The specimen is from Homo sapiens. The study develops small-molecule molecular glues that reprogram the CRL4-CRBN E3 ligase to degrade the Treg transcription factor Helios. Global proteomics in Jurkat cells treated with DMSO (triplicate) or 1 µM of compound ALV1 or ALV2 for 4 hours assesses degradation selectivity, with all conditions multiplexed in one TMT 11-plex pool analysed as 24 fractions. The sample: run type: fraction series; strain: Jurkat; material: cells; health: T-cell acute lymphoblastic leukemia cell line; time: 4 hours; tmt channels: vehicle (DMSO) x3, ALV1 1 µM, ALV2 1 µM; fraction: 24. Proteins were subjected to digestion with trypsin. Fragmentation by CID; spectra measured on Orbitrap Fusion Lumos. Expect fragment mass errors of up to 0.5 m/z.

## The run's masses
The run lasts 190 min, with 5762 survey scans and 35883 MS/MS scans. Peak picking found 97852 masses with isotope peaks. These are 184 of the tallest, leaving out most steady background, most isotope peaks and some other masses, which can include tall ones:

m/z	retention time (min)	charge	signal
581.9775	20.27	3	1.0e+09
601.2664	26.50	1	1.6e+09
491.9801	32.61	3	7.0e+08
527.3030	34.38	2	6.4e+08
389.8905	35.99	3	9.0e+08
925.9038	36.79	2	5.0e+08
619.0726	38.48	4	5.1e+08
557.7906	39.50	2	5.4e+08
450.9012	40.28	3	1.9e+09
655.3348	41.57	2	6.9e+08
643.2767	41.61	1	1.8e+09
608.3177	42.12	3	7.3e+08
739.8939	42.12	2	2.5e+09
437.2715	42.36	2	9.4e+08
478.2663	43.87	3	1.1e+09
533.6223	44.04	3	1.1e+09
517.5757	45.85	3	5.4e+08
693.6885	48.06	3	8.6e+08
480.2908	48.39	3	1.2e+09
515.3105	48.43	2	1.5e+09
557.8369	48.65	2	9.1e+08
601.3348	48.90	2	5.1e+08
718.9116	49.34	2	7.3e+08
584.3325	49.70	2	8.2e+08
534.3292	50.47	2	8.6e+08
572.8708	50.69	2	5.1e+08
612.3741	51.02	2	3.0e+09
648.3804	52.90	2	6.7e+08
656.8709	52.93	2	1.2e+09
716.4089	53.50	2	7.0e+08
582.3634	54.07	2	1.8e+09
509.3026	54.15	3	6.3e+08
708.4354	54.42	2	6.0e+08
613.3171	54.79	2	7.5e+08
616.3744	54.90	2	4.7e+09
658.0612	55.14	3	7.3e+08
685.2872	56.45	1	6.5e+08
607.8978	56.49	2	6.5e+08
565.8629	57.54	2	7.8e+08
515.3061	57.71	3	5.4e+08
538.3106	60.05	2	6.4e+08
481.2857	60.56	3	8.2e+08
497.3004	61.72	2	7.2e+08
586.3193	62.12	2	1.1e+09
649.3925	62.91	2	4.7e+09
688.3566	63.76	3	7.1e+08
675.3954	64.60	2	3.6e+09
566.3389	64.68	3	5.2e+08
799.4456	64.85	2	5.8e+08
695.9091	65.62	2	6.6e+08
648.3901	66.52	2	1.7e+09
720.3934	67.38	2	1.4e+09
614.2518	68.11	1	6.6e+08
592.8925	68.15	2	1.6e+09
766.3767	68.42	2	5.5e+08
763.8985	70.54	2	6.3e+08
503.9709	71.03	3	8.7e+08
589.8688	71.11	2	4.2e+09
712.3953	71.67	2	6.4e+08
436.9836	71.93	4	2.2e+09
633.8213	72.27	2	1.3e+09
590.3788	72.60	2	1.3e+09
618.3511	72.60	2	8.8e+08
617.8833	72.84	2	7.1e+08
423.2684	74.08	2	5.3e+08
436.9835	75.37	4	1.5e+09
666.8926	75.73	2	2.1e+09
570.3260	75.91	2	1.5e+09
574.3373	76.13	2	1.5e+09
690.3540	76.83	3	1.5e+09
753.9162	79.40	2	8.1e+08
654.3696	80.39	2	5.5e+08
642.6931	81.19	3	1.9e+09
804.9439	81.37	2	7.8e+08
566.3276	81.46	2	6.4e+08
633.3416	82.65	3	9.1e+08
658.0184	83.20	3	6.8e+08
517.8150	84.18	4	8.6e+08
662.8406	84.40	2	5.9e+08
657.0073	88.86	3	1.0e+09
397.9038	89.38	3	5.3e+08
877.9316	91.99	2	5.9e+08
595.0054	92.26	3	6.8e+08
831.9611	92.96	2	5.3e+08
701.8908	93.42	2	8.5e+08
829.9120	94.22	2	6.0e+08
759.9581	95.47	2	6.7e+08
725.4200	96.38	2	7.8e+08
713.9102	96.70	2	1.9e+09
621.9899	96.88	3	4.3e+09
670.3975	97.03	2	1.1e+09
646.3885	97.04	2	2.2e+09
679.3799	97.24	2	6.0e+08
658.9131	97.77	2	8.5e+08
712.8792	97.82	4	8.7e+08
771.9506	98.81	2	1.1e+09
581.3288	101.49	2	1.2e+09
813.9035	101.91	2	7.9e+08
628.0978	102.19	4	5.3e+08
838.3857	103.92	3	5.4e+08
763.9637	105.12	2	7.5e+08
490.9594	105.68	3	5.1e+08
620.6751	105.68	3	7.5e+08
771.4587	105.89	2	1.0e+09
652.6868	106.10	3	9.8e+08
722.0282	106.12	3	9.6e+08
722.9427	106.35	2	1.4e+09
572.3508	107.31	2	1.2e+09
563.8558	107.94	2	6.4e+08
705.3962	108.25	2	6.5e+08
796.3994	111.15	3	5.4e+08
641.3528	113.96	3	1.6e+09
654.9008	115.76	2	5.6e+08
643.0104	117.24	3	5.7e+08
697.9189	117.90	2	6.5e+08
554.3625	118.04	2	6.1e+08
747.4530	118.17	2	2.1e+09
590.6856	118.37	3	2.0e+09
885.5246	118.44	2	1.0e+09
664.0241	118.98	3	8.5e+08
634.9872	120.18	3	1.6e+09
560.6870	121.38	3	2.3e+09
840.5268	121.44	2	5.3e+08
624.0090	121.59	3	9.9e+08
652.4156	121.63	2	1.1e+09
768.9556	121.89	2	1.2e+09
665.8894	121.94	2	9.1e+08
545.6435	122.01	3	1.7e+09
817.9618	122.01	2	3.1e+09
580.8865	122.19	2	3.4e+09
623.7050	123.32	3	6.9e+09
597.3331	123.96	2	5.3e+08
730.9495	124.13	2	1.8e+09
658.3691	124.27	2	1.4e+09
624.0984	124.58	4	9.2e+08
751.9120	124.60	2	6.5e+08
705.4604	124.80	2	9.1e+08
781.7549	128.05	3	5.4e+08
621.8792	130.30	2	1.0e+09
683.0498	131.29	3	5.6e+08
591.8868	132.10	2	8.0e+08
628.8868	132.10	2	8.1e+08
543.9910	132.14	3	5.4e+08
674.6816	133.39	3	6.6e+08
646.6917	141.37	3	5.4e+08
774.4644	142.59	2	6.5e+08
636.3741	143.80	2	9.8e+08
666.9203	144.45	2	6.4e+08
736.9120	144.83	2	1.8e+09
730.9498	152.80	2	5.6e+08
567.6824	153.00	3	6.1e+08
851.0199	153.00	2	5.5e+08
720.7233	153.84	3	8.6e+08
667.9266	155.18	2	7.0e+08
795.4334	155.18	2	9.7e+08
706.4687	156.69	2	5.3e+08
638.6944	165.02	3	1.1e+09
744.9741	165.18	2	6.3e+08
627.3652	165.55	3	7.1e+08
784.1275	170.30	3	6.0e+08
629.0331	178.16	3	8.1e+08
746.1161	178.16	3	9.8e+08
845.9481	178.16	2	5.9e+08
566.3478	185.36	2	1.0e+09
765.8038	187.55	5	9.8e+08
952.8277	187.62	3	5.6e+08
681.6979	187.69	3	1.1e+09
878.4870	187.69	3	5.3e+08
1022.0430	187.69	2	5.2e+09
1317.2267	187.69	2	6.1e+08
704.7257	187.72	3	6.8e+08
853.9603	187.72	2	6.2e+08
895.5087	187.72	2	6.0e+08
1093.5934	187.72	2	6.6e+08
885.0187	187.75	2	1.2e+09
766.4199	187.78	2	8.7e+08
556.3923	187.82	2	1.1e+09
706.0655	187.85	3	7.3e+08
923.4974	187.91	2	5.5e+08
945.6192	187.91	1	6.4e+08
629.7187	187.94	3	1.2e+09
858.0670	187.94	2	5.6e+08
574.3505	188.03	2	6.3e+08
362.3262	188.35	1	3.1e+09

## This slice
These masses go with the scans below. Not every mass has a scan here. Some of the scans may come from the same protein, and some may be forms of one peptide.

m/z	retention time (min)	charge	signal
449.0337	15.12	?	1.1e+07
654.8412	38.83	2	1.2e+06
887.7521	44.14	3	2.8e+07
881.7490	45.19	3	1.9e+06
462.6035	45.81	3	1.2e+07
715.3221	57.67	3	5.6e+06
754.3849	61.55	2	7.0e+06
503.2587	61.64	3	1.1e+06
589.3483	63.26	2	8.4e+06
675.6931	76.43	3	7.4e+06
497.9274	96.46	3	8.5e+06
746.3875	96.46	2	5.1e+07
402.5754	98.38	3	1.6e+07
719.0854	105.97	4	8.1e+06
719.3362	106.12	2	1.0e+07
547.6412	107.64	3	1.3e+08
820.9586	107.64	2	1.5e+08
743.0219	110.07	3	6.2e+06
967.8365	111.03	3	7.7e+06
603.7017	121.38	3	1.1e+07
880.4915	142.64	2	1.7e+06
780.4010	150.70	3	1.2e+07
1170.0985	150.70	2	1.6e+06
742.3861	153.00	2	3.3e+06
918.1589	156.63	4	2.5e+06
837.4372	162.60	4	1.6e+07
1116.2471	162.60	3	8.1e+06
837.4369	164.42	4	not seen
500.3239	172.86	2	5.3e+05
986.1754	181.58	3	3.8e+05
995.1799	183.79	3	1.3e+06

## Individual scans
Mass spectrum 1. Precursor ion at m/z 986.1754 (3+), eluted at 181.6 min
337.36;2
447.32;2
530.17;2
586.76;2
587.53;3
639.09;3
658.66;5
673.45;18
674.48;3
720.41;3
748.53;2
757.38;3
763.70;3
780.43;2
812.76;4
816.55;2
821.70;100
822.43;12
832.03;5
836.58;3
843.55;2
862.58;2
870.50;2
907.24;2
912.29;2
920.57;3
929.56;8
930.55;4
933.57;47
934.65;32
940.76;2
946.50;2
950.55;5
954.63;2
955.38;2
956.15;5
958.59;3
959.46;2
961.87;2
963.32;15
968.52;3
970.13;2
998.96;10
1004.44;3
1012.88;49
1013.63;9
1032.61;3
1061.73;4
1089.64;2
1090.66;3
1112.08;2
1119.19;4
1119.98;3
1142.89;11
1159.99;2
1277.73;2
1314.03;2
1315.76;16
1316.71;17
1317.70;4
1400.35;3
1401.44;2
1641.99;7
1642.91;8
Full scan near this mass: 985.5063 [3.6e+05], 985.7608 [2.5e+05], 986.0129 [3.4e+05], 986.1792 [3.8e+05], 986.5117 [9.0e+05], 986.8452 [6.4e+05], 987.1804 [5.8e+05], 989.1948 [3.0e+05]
Candidate sequences: {"[TMT6plex]-RGPFELEAFYSDPQ[Deamidated]GVPYPEAK[TMT6plex]": "90%"}
Fragment annotation: b12^2 at 821.70, b16^2 at 1012.88, y6 at 933.57, y4 at 673.45, y10 isotope at 1316.71, y10 at 1315.76, b15^2 at 963.32, b18^2 at 1142.89, b6 at 929.56, b12 isotope at 1642.91, b12 at 1641.99, y13-18^2 at 832.03, b6 isotope at 930.55, y4 isotope at 674.48, y5 at 836.58, b10^2 at 720.41, b9^2 at 639.09, y7 at 1032.61, b5 at 816.55, y2 at 447.32, y8 at 1089.64

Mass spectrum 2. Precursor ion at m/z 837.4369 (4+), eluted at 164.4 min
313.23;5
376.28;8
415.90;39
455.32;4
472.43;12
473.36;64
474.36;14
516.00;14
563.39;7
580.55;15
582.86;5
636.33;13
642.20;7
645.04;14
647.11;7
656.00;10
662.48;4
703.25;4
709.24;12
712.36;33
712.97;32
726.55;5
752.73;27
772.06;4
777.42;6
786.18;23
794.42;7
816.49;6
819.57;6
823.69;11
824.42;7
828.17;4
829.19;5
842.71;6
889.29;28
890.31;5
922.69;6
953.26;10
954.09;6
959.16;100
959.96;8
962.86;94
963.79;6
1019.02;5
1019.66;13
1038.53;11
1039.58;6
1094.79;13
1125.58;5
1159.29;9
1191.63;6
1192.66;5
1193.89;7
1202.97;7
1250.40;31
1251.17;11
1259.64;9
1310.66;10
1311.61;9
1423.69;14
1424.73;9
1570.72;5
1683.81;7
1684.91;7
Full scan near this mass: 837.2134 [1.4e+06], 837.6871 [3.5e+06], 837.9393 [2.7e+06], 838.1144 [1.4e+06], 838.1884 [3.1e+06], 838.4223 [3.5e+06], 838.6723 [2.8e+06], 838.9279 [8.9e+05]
Candidate sequences: {"[TMT6plex]-YGWSADESGQIFIC[Carbamidomethyl]SQEESIK[TMT6plex]PK[TMT6plex]": "99%"}
Fragment annotation: y12^2 at 962.86, y2 at 473.36, y3^2 at 415.90, b11^2 at 712.36, b20-18^2 at 1250.40, y11^2 at 889.29, y9^2 at 752.73, b12^2 at 786.18, y6^2 at 580.55, b11 at 1423.69, y2 isotope at 474.36, y5^2 at 516.00, y7^2 at 645.04, b17^2 at 1094.79, b3 at 636.33, y8^2 at 709.24, y4^2 at 472.43, b7 at 1038.53, b10 at 1310.66, b10^2 at 656.00, b11 isotope at 1424.73, b18^2 at 1159.29, b10 isotope at 1311.61, y1 at 376.28, b13 isotope at 1684.91, b13 at 1683.81, b5 at 794.42, b14^2 at 922.69, b13^2 at 842.71, b7 isotope at 1039.58, b12 at 1570.72, b8 at 1125.58, y13^2 at 1019.02

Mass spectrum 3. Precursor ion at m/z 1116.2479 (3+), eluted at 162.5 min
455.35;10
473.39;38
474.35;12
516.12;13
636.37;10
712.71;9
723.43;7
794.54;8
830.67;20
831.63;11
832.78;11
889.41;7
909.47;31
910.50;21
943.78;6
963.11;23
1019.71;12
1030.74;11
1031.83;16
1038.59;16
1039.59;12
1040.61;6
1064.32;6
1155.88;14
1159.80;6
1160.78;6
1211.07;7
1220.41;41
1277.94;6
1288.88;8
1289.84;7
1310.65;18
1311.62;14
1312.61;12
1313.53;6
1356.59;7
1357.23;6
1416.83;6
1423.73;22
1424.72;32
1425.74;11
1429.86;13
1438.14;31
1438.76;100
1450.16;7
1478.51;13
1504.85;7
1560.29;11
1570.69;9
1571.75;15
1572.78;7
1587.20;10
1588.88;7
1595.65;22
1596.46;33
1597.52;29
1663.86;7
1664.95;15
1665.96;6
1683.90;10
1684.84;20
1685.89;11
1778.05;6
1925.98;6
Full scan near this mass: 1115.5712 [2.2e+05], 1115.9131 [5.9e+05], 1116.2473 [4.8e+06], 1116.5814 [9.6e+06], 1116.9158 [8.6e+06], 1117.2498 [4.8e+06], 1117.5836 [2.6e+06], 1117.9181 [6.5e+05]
Same neutral mass as scan 2, at another charge, but 2 min earlier. The peaks in common include that scan's b7, b10, b11, b11^2, b12, b13, y2 and y5^2.
Candidate sequences: {"[TMT6plex]-YGWSADESGQIFIC[Carbamidomethyl]SQEESIK[TMT6plex]PK[TMT6plex]": "99%"}
Fragment annotation: y2 at 473.39, b6 at 909.47, b21^2 at 1438.14, b11 at 1423.73, b6 isotope at 910.50, y3 at 830.67, b10 at 1310.65, b7 at 1038.59, b10 isotope at 1311.62, y5^2 at 516.12, b7 isotope at 1039.59, y2 isotope at 474.35, y10^2 at 832.78, y3 isotope at 831.63, y5 at 1030.74, b3 at 636.37, b13 at 1683.90, y2-18 or b6^2 at 455.35, b11^2 at 712.71, b12 at 1570.69, y7 at 1288.88, b5 at 794.54, y20^2 at 1356.59, y7 isotope at 1289.84, b4 at 723.43, y10 at 1663.86, y6 at 1159.80, y6 isotope at 1160.78, y8 at 1416.83, y4 at 943.78

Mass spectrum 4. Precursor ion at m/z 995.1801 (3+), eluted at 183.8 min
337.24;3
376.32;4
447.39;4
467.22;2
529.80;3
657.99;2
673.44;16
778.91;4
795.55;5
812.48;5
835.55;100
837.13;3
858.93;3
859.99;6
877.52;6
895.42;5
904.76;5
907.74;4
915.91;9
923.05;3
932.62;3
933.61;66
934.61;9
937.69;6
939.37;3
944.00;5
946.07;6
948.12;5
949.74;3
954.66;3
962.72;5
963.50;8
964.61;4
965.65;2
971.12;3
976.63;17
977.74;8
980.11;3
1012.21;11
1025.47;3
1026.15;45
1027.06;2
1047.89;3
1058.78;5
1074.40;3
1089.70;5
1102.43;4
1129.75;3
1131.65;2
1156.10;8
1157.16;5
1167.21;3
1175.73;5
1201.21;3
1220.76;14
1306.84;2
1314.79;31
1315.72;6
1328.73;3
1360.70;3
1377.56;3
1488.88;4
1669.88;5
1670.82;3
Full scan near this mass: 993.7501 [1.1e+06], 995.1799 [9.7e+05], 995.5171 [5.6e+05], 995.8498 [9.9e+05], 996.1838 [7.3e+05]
Candidate sequences: {"[TMT6plex]-RGPFELEAFYS[Formyl]DPQGVPYPEAK[TMT6plex]": "35%"}
Fragment annotation: b12^2 at 835.55, y6 at 933.61, b16^2 at 1026.15, y10 at 1314.79, b15^2 at 976.63, y4 at 673.44, y6 isotope at 934.61, y15^2 at 963.50, b18^2 at 1156.10, y10 isotope at 1315.72, b14^2 at 948.12, b12 at 1669.88, y8 at 1089.70, b7 at 1058.78, y2 at 447.39, y1 at 376.32, b8 at 1129.75, b12 isotope at 1670.82, y4^2 at 337.24, y10^2 at 657.99

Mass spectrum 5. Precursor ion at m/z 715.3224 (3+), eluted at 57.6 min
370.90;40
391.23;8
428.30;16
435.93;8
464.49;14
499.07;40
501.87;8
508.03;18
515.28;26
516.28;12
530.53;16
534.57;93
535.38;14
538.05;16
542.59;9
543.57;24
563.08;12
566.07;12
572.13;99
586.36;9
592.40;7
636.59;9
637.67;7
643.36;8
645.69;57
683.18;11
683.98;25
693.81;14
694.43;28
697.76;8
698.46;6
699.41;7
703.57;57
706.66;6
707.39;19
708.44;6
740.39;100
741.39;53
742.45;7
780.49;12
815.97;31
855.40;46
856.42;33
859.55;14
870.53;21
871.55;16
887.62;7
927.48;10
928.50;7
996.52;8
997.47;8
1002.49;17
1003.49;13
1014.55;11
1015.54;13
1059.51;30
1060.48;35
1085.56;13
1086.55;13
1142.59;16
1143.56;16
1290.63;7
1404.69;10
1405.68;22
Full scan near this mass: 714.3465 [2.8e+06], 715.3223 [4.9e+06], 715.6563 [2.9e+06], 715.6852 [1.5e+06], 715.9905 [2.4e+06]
Candidate sequences: {"[TMT6plex]-QYDAYGSAGFDPGASGSQH": "99%"}
Fragment annotation: y8 at 740.39, b9^2 at 572.13, b10^2 at 645.69, y8 isotope at 741.39, y9 at 855.40, y8^2 at 370.90, y11 at 1059.51, y5 at 515.28, b5 at 870.53, b4 at 707.39, y10 at 1002.49, y4 or y9^2 at 428.30, y11^2 at 530.53, b9 at 1142.59, y10 isotope at 1003.49, b8 at 1085.56, y12^2 at 566.07, b7 at 1014.55, b11 at 1404.69, b6 at 927.48, b10-18^2 at 636.59, y6 at 586.36, b5^2 at 435.93, b7-17 at 997.47, y7 at 643.36, y10^2 at 501.87, b7-18 at 996.52, b6 isotope at 928.50, b16^2 at 887.62, b4 isotope at 708.44

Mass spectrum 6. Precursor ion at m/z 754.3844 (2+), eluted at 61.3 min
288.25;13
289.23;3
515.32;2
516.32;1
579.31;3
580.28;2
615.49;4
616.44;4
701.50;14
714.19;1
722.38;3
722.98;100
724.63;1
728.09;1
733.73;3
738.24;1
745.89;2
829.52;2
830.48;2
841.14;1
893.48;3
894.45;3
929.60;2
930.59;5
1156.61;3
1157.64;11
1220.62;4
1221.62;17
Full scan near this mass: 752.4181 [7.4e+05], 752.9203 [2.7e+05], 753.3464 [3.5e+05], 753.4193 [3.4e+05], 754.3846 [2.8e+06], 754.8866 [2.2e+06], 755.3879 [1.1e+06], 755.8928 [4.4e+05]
Candidate sequences: {"[TMT6plex]-M[Oxidation]SDAAGDIVDIR": "90%"}
Fragment annotation: y2 at 288.25, b10 at 1220.62, y5 at 615.49, b7 at 893.48, b3 at 579.31, y9 at 929.60

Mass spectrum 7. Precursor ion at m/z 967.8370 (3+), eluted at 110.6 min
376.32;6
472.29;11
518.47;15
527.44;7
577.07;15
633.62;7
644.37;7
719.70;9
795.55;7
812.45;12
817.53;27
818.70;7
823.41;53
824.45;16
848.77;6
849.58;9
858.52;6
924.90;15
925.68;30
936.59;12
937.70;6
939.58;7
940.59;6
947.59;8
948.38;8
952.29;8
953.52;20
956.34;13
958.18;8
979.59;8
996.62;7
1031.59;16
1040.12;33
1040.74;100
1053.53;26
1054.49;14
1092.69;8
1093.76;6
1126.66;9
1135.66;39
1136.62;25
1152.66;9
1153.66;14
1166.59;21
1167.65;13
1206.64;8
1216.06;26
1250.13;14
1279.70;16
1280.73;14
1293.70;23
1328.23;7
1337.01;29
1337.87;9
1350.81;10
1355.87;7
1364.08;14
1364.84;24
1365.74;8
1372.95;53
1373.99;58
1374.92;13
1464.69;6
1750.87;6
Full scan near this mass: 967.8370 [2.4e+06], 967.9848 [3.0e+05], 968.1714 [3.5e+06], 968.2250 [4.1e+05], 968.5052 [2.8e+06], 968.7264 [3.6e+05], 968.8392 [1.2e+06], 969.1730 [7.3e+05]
Candidate sequences: {"[TMT6plex]-SSSC[Carbamidomethyl]GDTELLGQATLPVGSPSRPLSR": "99%"}
Fragment annotation: b6 at 823.41, y11-17 at 1135.66, y20^2 at 1040.12, b8 at 1053.53, b22^2 at 1216.06, y11-17 isotope at 1136.62, b9 at 1166.59, b6 isotope at 824.45, b10 at 1279.70, y11^2 at 577.07, b10 isotope at 1280.73, y24^2 at 1250.13, b8 isotope at 1054.49, b25^2 at 1364.08, b9 isotope at 1167.65, y7 or y16^2 at 812.45, y4 at 472.29, y11 at 1152.66, y14^2 at 719.70, b8^2 at 527.44, y12^2 at 633.62, y9-17 at 939.58, y7-17 at 795.55, b12 at 1464.69, a2 at 376.32

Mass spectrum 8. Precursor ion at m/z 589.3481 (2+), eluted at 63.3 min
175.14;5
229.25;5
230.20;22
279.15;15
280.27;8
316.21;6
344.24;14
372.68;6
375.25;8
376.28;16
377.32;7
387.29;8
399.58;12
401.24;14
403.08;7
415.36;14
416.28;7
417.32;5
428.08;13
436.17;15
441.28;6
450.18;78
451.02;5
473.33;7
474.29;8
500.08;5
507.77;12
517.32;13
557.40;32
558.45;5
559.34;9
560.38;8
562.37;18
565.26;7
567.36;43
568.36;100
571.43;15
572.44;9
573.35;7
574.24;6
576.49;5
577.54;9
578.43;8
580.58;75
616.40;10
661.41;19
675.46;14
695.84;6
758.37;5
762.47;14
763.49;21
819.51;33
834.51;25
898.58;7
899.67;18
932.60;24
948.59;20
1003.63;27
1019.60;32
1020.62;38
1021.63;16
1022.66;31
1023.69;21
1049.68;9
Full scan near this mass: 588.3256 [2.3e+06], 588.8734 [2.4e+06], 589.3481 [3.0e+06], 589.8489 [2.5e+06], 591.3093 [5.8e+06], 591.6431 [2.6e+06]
Candidate sequences: {"[TMT6plex]-NAFVTGIAR": "99%"}
Fragment annotation: parent-18^2 at 580.58, b6 at 819.51, b8 at 1003.63, y8 at 834.51, b7 at 932.60, y7 at 763.49, b4 at 661.41, b3 at 562.37, b1 at 344.24, b5 at 762.47, b2 at 415.36, y5 at 517.32, y6 at 616.40, a2 at 387.29, a1 at 316.21, y1 at 175.14, y2-17 at 229.25

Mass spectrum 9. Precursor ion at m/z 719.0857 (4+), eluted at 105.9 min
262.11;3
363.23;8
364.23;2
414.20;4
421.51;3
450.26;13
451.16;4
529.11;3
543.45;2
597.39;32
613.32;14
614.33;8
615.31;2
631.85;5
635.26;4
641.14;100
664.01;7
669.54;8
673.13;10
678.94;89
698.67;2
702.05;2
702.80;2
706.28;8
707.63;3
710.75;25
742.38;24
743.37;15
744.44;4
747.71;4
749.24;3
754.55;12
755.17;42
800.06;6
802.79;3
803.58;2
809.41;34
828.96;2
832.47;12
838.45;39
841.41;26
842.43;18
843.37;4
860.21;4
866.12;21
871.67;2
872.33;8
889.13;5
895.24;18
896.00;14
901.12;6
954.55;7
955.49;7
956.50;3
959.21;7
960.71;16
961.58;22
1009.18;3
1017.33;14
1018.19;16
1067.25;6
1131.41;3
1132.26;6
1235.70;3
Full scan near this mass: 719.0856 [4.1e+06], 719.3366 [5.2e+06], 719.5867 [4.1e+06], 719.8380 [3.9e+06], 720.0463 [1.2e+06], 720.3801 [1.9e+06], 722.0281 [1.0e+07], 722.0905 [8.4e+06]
Candidate sequences: {"[TMT6plex]-YHFLHSADGEGC[Carbamidomethyl]ANMLVEYSTSR": "99%"}
Fragment annotation: b14^3 at 597.39, y7 at 841.41, y6 at 742.38, y16^2 or b14^2 at 895.24, b15^2 at 960.71, y6 isotope at 743.37, y5 at 613.32, b16^2 at 1017.33, y4 at 450.26, b18^3 at 754.55, y3 at 363.23, y8 at 954.55, y4 isotope at 451.16, y2 at 262.11, y3 isotope at 364.23

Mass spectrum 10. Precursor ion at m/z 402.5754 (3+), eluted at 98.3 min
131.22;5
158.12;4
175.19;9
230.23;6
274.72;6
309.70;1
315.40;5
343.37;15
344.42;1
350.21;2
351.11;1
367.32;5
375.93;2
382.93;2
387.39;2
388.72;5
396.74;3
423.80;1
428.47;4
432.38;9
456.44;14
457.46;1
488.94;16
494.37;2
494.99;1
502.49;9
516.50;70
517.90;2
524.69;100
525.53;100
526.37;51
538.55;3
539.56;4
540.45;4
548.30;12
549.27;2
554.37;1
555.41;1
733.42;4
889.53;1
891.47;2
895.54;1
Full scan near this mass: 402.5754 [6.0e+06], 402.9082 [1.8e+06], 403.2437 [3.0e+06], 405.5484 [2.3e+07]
Candidate sequences: {"[TMT6plex]-ELFDLALR": "85%"}
Fragment annotation: b7^2 at 516.50, y1 at 175.19, y1-17 at 158.12, parent-18^3 at 396.74

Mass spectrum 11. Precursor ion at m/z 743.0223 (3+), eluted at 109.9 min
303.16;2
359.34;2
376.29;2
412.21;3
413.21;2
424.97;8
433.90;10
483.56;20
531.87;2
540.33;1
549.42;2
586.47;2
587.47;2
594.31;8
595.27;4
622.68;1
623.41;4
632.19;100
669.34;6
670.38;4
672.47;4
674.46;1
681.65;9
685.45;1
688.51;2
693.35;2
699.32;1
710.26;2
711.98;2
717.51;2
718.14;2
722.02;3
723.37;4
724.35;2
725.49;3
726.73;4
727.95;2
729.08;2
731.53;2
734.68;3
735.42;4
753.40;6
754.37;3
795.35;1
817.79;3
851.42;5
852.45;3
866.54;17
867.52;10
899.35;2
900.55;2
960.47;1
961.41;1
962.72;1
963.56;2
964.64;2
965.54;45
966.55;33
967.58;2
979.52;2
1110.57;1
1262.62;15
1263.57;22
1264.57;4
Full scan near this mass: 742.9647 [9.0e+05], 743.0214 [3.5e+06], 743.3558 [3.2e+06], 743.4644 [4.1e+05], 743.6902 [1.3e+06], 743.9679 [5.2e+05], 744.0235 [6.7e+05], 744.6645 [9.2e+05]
Candidate sequences: {"[TMT6plex]-YDGSTIVPGEQGAEYQHF": "90%"}
Fragment annotation: y11^2 at 632.19, b7 at 965.54, b7 isotope at 966.55, b7^2 at 483.56, b6 at 866.54, y11 at 1262.62, b6 isotope at 867.52, b6^2 at 433.90, y12^2 at 681.65, y4 at 594.31, b5 at 753.40, y7 at 851.42, b5-18 at 735.42, y5 at 723.37, y12-18^2 at 672.47, a5 at 725.49, b5 isotope at 754.37, y7 isotope at 852.45, b12^2 at 717.51, y13-18^2 at 729.08, y5 isotope at 724.35

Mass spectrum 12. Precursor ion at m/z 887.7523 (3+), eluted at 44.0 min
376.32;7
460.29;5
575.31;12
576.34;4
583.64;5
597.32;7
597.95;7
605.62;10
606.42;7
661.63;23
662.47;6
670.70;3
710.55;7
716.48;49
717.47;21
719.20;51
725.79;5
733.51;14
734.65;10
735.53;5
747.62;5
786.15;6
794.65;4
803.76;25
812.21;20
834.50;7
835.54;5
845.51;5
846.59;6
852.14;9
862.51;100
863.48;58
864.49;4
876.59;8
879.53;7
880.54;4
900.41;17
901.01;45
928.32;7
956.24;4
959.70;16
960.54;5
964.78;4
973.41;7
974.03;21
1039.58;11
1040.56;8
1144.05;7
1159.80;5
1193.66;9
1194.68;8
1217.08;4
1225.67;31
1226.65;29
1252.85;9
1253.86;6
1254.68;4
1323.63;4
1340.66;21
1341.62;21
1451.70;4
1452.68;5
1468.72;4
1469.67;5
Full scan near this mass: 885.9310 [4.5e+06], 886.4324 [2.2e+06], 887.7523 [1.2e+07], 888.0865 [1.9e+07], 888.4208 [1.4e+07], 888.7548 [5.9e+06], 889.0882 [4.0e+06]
Candidate sequences: {"[TMT6plex]-NNFGAEPPHQN[Deamidated]GEC[Carbamidomethyl]YPNEK[TMT6plex]": "98%"}
Fragment annotation: b6 at 862.51, b6 isotope at 863.48, b11^2 at 719.20, y4 at 716.48, y8 at 1225.67, y8 isotope at 1226.65, y11^2 at 803.76, b10^2 at 661.63, y4 isotope at 717.47, y9 isotope at 1341.62, y9 at 1340.66, b13^2 at 812.21, y13^2 at 900.41, b7 at 959.70, b5 at 733.51, y6 at 1039.58, b9 at 1193.66, y12^2 at 852.14, y6 isotope at 1040.56, b9 isotope at 1194.68, b9^2 at 597.32, a6 at 834.50, b15^2 at 973.41, y5 at 879.53, y1 at 376.32, b6-17 at 845.51, b7 isotope at 960.54, y18^2 at 1159.80, y10-17 isotope at 1452.68, b12^2 at 747.62, y10-17 at 1451.70, y10 at 1468.72, y9-17 at 1323.63, y5 isotope at 880.54

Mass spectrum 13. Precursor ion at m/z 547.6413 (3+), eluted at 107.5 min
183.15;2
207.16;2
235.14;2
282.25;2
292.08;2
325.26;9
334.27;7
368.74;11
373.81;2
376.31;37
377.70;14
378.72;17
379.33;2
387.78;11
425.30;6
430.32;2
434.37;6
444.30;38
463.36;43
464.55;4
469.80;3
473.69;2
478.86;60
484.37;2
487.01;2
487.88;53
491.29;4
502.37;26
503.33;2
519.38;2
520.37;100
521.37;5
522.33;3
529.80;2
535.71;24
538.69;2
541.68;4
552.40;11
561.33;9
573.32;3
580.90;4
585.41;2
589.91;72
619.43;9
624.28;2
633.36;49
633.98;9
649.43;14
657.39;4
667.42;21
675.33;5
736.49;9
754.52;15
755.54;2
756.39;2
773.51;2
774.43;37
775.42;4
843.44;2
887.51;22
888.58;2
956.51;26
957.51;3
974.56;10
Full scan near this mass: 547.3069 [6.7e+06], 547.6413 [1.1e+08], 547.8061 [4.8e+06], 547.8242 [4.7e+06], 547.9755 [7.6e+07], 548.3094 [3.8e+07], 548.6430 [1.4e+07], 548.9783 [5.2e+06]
Candidate sequences: {"[TMT6plex]-C[Carbamidomethyl]TPSVISFGSK[TMT6plex]": "99%"}
Fragment annotation: y3 at 520.37, b9^2 at 589.91, b7-18^2 at 478.86, b7^2 at 487.88, b10^2 at 633.36, y2 at 463.36, b6^2 at 444.30, y1 at 376.31, b5 at 774.43, y3-18 at 502.37, b7-18 at 956.51, b6 at 887.51, y4 at 667.42, b5-18^2 at 378.72, y5 at 754.52, y5^2 at 377.70, y4-18 at 649.43, b5^2 at 387.78, b8-18^2 at 552.40, y5-18^2 at 368.74, b7 at 974.56, b8^2 at 561.33, y5-18 at 736.49, y4^2 at 334.27, y6-18^2 at 425.30, y6^2 at 434.37, y3 isotope at 521.37, b4 at 675.33, b9-18^2 at 580.90, b5 isotope at 775.42, y2 isotope at 464.55, b4-18 at 657.39, b2 at 491.29, b7-18 isotope at 957.51, y5 isotope at 755.54, b6 isotope at 888.58

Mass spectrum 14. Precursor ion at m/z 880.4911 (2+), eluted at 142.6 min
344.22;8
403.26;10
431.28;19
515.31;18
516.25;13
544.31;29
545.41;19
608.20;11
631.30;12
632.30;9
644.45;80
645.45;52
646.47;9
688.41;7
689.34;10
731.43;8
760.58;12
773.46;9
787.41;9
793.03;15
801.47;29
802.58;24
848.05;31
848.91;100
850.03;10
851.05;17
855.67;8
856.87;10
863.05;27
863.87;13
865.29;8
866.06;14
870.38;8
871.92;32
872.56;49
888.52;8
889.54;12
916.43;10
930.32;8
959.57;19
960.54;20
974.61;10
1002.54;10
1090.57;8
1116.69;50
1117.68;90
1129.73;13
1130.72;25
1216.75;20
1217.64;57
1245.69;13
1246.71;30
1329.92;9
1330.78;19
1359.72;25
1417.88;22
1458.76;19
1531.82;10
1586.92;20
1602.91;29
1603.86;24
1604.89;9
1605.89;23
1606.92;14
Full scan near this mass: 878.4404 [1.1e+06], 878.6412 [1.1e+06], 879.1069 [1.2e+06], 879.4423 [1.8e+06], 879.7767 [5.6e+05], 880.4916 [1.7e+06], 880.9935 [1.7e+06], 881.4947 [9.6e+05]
Candidate sequences: {"[TMT6plex]-NSLSGLSIDEIVQR": "99%"}
Fragment annotation: y5 at 644.45, b9 at 1116.69, y7 at 872.56, parent-18^2 at 871.92, b6 at 801.47, b3 at 544.31, y11 at 1216.75, y8 at 959.57, a11 at 1330.78, b2 at 431.28, y4 at 515.31, b10 at 1245.69, y10 at 1129.73, b4 at 631.30, a2 at 403.26, a6 at 773.46, y12 at 1329.92, b1 at 344.22, b7 at 888.52, b5 at 688.41

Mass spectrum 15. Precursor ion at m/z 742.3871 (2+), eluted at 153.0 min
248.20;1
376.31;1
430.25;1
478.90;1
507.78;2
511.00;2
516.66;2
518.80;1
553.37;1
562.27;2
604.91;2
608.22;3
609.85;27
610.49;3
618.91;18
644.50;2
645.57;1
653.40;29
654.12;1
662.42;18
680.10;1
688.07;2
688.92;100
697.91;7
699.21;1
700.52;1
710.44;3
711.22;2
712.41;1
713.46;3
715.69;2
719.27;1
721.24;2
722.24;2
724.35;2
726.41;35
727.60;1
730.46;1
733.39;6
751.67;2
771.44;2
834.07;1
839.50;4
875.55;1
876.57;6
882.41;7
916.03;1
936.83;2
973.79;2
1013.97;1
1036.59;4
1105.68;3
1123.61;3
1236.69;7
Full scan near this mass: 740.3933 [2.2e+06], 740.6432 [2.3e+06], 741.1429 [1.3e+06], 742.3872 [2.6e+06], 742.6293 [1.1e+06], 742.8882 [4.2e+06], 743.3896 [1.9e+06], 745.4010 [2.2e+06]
Candidate sequences: {"[TMT6plex]-LQLEYC[Carbamidomethyl]SLSAA": "90%"}
Fragment annotation: b8 at 1236.69, y8-18 at 882.41, b5 at 876.57, parent-18^2 at 733.39, b6 at 1036.59, b4 at 713.46, b7 at 1123.61, y6 at 608.22, b7-18 at 1105.68, y3 at 248.20

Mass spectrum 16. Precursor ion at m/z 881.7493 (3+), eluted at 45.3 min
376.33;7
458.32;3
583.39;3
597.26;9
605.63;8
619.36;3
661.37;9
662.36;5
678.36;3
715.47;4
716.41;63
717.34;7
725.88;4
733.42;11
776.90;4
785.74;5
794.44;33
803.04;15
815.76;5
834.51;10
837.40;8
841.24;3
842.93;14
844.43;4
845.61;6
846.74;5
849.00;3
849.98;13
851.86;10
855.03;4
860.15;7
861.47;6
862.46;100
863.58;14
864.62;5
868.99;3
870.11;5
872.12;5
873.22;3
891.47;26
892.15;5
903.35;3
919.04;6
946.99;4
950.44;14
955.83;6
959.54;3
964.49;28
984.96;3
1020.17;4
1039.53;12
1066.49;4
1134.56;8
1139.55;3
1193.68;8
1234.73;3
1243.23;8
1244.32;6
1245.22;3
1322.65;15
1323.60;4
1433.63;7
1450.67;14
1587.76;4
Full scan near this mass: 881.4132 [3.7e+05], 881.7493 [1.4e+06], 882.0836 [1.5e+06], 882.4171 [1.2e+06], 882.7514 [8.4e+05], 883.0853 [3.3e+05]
Against scan 12, the neutral mass is about 18.01 Da lighter. The peaks in common include that scan's b5, b6, b7, b9, b9^2, y1, y4 and y6. Moved by the same mass, divided by the ion's charge: that scan's b13^2 to 803.04, b15^2 to 964.49, y9 to 1322.65, y10 to 1450.67, y11^2 to 794.44.
Candidate sequences: {"[TMT6plex]-NNFGAEPPHQN[Ammonia-loss]GEC[Carbamidomethyl]YPNEK[TMT6plex]": "70%"}
Fragment annotation: b6 at 862.46, y4 at 716.41, y11^2 at 794.44, b15^2 at 964.49, y13^2 at 891.47, y9 at 1322.65, b13^2 at 803.04, b6 isotope at 863.58, y12^2 at 842.93, y10 at 1450.67, y6 at 1039.53, b5 at 733.42, b10^2 or y15^3 at 661.37, b9^2 at 597.26, b9 at 1193.68, b18^2 at 1134.56, y4 isotope at 717.34, y10-17 at 1433.63, y1 at 376.33, y5-18 at 861.47, y16^2 at 1020.17, y14-18^2 at 946.99, y10^2 at 725.88, y11 at 1587.76, y9 isotope at 1323.60, b6-18 at 844.43, b5-18 at 715.47, b2 at 458.32, y3 at 619.36, b7 at 959.54

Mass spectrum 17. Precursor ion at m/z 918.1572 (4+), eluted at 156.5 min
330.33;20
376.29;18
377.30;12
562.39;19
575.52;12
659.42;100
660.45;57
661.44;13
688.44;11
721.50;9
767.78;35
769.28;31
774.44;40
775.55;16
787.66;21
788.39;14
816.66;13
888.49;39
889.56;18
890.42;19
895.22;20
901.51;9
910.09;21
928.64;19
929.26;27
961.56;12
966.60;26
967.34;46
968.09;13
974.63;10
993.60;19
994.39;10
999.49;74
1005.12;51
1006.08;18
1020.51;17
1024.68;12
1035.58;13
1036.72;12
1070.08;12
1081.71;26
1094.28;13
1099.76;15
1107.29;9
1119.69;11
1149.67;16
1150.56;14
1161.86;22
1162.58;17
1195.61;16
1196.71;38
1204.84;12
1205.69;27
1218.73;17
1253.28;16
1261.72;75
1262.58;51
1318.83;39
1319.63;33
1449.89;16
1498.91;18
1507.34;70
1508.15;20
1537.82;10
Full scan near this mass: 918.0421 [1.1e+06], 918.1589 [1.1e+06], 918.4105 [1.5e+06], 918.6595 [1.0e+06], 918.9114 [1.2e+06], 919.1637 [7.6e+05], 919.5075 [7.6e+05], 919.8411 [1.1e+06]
Candidate sequences: {"[TMT6plex]-VC[Carbamidomethyl]SLQC[Carbamidomethyl]NNHAC[Carbamidomethyl]GWDGGDC[Carbamidomethyl]SLNFNDPWK[TMT6plex]": "99%"}
Fragment annotation: y3 at 659.42, y3 isotope at 660.45, y4 at 774.44, y5 at 888.49, b8 at 1205.69, b14^2 at 966.60, y3^2 at 330.33, y2 at 562.39, y5 isotope at 889.56, y1 at 376.29, y15^2 at 1020.51, y4 isotope at 775.55, y7 at 1149.67, b19-18^2 at 1195.61, y7 isotope at 1150.56, y6 at 1035.58, y7^2 at 575.52, b19^2 at 1204.84

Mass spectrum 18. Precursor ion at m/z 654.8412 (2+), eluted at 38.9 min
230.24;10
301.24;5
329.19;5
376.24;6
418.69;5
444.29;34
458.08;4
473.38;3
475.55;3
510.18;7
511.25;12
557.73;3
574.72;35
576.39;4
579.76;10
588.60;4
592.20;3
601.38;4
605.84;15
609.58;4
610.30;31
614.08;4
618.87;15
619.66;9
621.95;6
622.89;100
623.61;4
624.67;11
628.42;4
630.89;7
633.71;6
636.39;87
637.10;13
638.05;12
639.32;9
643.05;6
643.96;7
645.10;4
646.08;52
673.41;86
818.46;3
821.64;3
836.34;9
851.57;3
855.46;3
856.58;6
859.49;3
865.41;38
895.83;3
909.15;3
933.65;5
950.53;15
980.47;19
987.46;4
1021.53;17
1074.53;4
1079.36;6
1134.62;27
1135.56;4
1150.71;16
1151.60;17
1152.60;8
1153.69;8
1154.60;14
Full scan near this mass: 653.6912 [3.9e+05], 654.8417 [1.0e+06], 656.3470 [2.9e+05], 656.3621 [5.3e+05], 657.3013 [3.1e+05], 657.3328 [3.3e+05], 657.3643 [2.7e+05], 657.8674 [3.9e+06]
Candidate sequences: {"[TMT6plex]-VDNDYNALR": "99%"}
Fragment annotation: y5 at 636.39, b4 at 673.41, parent-18^2 at 646.08, y7 at 865.41, b2 at 444.29, b8 at 1134.62, y8 at 980.47, b7 at 1021.53, b6 at 950.53, b5 at 836.34, y6^2 at 376.24, b1 at 329.19, a1 at 301.24, b8 isotope at 1135.56, b5-18 at 818.46, y4 at 473.38

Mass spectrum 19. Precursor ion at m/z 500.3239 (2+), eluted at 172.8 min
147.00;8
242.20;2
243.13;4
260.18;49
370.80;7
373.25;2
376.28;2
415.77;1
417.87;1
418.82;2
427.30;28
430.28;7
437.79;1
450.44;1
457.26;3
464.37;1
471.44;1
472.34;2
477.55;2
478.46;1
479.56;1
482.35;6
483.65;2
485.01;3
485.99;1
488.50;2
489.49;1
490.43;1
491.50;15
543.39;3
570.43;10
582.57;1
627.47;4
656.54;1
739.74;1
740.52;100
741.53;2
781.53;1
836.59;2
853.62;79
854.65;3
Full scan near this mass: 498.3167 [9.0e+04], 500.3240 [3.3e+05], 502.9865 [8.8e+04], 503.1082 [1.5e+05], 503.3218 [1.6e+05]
Candidate sequences: {"[TMT6plex]-NILGLLQ": "85%", "[TMT6plex]-NLIGILQ": "15%"}
Fragment annotation (top candidate): b5 at 740.52, b6 at 853.62, y2 at 260.18, parent-18^2 at 491.50, b3 at 570.43, y1 at 147.00, y4 at 430.28, y2-17 at 243.13, b4 at 627.47, y5 at 543.39, b6 isotope at 854.65, b2 at 457.26, y2-18 at 242.20, b5 isotope at 741.53, b6-17 at 836.59, y3 at 373.25

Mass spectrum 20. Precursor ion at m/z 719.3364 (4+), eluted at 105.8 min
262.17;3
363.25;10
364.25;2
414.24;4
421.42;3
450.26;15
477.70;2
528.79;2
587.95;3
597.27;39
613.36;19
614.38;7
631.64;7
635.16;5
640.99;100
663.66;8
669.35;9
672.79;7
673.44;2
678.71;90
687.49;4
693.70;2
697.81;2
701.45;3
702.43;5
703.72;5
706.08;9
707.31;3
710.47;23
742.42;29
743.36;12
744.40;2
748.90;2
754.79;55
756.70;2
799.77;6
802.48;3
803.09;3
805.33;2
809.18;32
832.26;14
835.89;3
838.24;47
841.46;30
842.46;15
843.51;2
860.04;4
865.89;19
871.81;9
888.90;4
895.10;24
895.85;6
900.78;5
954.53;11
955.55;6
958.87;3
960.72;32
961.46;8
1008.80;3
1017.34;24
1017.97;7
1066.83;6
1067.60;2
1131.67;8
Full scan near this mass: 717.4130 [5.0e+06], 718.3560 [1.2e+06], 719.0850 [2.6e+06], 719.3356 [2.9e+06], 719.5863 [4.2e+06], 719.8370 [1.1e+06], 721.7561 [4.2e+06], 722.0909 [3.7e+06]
Candidate sequences: {"[TMT6plex]-YHFLHSADGEGC[Carbamidomethyl]ANMLVEYSTSR via the M+1 peak": "98%"}
Fragment annotation: b15^3 at 640.99, b16^3 at 678.71, b18^3 at 754.79, b13^2 at 838.24, b14^3 at 597.27, y14^2 at 809.18, b15^2 at 960.72, y7 at 841.46, y6 at 742.42, b16^2 at 1017.34, y16^2 or b14^2 at 895.10, y5 at 613.36, y4 at 450.26, y7 isotope at 842.46, y6 isotope at 743.36, y8 at 954.53, y3 at 363.25, b21^3 at 871.81, y5 isotope at 614.38, y8 isotope at 955.55, y2 at 262.17, b12^2 at 802.48, y3 isotope at 364.25

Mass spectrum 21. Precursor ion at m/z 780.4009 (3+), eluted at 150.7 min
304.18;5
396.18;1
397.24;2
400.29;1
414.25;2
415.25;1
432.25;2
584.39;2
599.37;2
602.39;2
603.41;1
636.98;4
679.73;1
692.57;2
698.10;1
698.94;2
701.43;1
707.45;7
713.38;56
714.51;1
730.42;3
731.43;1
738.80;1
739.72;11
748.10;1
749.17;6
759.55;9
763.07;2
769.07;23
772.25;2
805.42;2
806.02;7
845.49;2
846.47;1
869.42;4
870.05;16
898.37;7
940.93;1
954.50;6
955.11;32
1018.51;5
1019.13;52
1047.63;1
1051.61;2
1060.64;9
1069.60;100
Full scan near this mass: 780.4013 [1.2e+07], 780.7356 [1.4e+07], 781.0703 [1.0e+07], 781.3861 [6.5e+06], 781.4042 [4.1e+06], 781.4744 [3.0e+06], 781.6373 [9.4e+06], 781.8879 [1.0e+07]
Candidate sequences: {"[TMT6plex]-SNELGDVGVHC[Carbamidomethyl]VLQGLQTPS": "99%"}
Fragment annotation: b5-17 or y7-17 at 713.38, y18^2 at 955.11, b12-18^2 or y14-17^2 at 739.72, b16^2 at 954.50, b12^2 at 749.17, b17^2 at 1018.51, y3 at 304.18, b14^2 at 869.42, b6 at 845.49, y4 at 432.25, y6 at 602.39, y6-18 at 584.39, b6 isotope at 846.47, y6 isotope at 603.41

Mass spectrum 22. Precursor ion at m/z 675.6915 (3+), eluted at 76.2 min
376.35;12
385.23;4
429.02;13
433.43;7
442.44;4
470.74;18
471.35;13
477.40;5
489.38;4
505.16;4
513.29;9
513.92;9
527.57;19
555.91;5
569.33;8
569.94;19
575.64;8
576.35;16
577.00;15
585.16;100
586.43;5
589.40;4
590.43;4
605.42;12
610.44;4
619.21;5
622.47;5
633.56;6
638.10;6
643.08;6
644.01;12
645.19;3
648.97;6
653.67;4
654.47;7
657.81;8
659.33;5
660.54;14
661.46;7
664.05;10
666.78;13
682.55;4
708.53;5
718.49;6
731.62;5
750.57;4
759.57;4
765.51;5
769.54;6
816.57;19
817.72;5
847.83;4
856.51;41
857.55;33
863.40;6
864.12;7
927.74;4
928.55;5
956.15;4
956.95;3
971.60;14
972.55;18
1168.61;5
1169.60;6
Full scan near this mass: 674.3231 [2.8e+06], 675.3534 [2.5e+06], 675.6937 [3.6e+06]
Candidate sequences: {"[TMT6plex]-DSHLSNGLDPVAETAIR via the M+1 peak": "95%"}
Fragment annotation: b9^2 at 585.16, y8 at 856.51, b8^2 at 527.57, b7^2 at 470.74, y6 at 660.54, y9 at 971.60, y8^2 at 429.02, b3 at 569.33, y6 isotope at 661.46, b12^2 at 718.49, b10^2 at 633.56, b5 at 769.54, b9 at 1168.61, b4 at 682.55, y5 at 589.40, y7 at 759.57

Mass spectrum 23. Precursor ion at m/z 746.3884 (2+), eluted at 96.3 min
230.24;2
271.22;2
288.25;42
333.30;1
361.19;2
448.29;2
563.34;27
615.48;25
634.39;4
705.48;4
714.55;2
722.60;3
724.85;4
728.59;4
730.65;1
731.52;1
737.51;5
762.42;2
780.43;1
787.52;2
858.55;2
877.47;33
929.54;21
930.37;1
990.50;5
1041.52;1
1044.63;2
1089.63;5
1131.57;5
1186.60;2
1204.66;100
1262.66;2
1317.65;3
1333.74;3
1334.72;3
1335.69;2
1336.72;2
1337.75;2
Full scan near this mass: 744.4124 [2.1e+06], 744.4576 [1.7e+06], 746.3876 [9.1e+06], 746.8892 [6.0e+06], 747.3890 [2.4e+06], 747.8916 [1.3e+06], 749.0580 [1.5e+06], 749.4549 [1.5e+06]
Against scan 6, this peptide measures about 15.99 Da lighter. Recurring here: scan 6's y2, y5 and y9. Moved by the same mass: that scan's b3 to 563.34, b7 to 877.47, b10 to 1204.66.
Candidate sequences: {"[TMT6plex]-MSDAAGDIVDIR": "99%"}
Fragment annotation: b10 at 1204.66, y2 at 288.25, b7 at 877.47, b3 at 563.34, y5 at 615.48, y9 at 929.54, parent-18^2 at 737.51, y11 at 1131.57, b9 at 1089.63, b8 at 990.50, b4 at 634.39, b5 at 705.48, b11 at 1317.65, b1 at 361.19, y7 at 787.52, y8 at 858.55, b6 at 762.42, b2 at 448.29, b10-18 at 1186.60, y9 isotope at 930.37, a1 at 333.30

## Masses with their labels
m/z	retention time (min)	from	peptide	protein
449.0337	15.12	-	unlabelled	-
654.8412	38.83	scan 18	[TMT6plex]-VDNDYNALR	URI1
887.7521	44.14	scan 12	[TMT6plex]-NNFGAEPPHQN[Deamidated]GEC[Carbamidomethyl]YPNEK[TMT6plex]	HSPH1
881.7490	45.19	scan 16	[TMT6plex]-NNFGAEPPHQN[Ammonia-loss]GEC[Carbamidomethyl]YPNEK[TMT6plex] (uncertain)	HSPH1, if the peptide is right
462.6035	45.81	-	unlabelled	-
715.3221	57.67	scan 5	[TMT6plex]-QYDAYGSAGFDPGASGSQH	DNAJA3
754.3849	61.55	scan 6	[TMT6plex]-M[Oxidation]SDAAGDIVDIR	URI1
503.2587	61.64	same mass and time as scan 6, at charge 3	[TMT6plex]-M[Oxidation]SDAAGDIVDIR	URI1
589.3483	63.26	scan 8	[TMT6plex]-NAFVTGIAR	CYFIP2 (or a close relative)
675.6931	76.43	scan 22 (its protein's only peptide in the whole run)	[TMT6plex]-DSHLSNGLDPVAETAIR via the M+1 peak	C2CD2L (rests on one peptide)
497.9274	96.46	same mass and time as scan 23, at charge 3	[TMT6plex]-MSDAAGDIVDIR	URI1
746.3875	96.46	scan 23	[TMT6plex]-MSDAAGDIVDIR	URI1
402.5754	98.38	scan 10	[TMT6plex]-ELFDLALR	CYFIP2
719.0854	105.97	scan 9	[TMT6plex]-YHFLHSADGEGC[Carbamidomethyl]ANMLVEYSTSR	GET4
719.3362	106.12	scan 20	[TMT6plex]-YHFLHSADGEGC[Carbamidomethyl]ANMLVEYSTSR via the M+1 peak	GET4
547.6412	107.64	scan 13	[TMT6plex]-C[Carbamidomethyl]TPSVISFGSK[TMT6plex]	HSPH1
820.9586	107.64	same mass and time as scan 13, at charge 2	[TMT6plex]-C[Carbamidomethyl]TPSVISFGSK[TMT6plex]	HSPH1
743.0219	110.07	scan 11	[TMT6plex]-YDGSTIVPGEQGAEYQHF	COTL1
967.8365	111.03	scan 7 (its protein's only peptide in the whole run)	[TMT6plex]-SSSC[Carbamidomethyl]GDTELLGQATLPVGSPSRPLSR	C2CD2L (rests on one peptide)
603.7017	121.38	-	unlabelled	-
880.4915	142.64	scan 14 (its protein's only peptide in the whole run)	[TMT6plex]-NSLSGLSIDEIVQR	TTC3 (rests on one peptide)
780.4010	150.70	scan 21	[TMT6plex]-SNELGDVGVHC[Carbamidomethyl]VLQGLQTPS	RNH1
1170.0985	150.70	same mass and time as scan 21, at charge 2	[TMT6plex]-SNELGDVGVHC[Carbamidomethyl]VLQGLQTPS	RNH1
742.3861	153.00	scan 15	[TMT6plex]-LQLEYC[Carbamidomethyl]SLSAA	RNH1
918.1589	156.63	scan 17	[TMT6plex]-VC[Carbamidomethyl]SLQC[Carbamidomethyl]NNHAC[Carbamidomethyl]GWDGGDC[Carbamidomethyl]SLNFNDPWK[TMT6plex]	NOTCH1
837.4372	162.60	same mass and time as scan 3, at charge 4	[TMT6plex]-YGWSADESGQIFIC[Carbamidomethyl]SQEESIK[TMT6plex]PK[TMT6plex]	EIF3K
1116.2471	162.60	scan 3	[TMT6plex]-YGWSADESGQIFIC[Carbamidomethyl]SQEESIK[TMT6plex]PK[TMT6plex]	EIF3K
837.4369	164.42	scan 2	[TMT6plex]-YGWSADESGQIFIC[Carbamidomethyl]SQEESIK[TMT6plex]PK[TMT6plex]	EIF3K
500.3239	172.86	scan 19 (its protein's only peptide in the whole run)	[TMT6plex]-NILGLLQ	DEPDC1 (or a close relative) (rests on one peptide)
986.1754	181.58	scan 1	[TMT6plex]-RGPFELEAFYSDPQ[Deamidated]GVPYPEAK[TMT6plex]	HSPH1
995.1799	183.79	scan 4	[TMT6plex]-RGPFELEAFYS[Formyl]DPQGVPYPEAK[TMT6plex] (only a guess)	HSPH1, if the peptide is right

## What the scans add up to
- Scans 1, 12 and 13: 3 peptides of Heat shock protein 105 kDa (HSPH1, Q92598). These scans cover residues 34-44, 437-458 and 832-850 of its 858 residues. Scans 4 and 16 may belong here too.
- Scans 6, 18 and 23: 2 peptides of Unconventional prefoldin RPB5 interactor 1 (URI1, O94763). These scans cover residues 54-62 and 151-162 of its 535 residues.
- Scans 7 and 22: 2 peptides of Phospholipid transfer protein C2CD2L (C2CD2L, O14523). These scans cover residues 356-381 and 498-514 of its 706 residues.
- Scans 8 and 10: 2 peptides of Cytoplasmic FMR1-interacting protein 2 (CYFIP2, Q96F07). These scans cover residues 50-58 and 388-395 of its 1278 residues. 1 of the peptides could also come from a close relative.
- Scans 15 and 21: 2 peptides of Ribonuclease inhibitor (RNH1, P13489). These scans cover residues 65-84 and 147-157 of its 461 residues.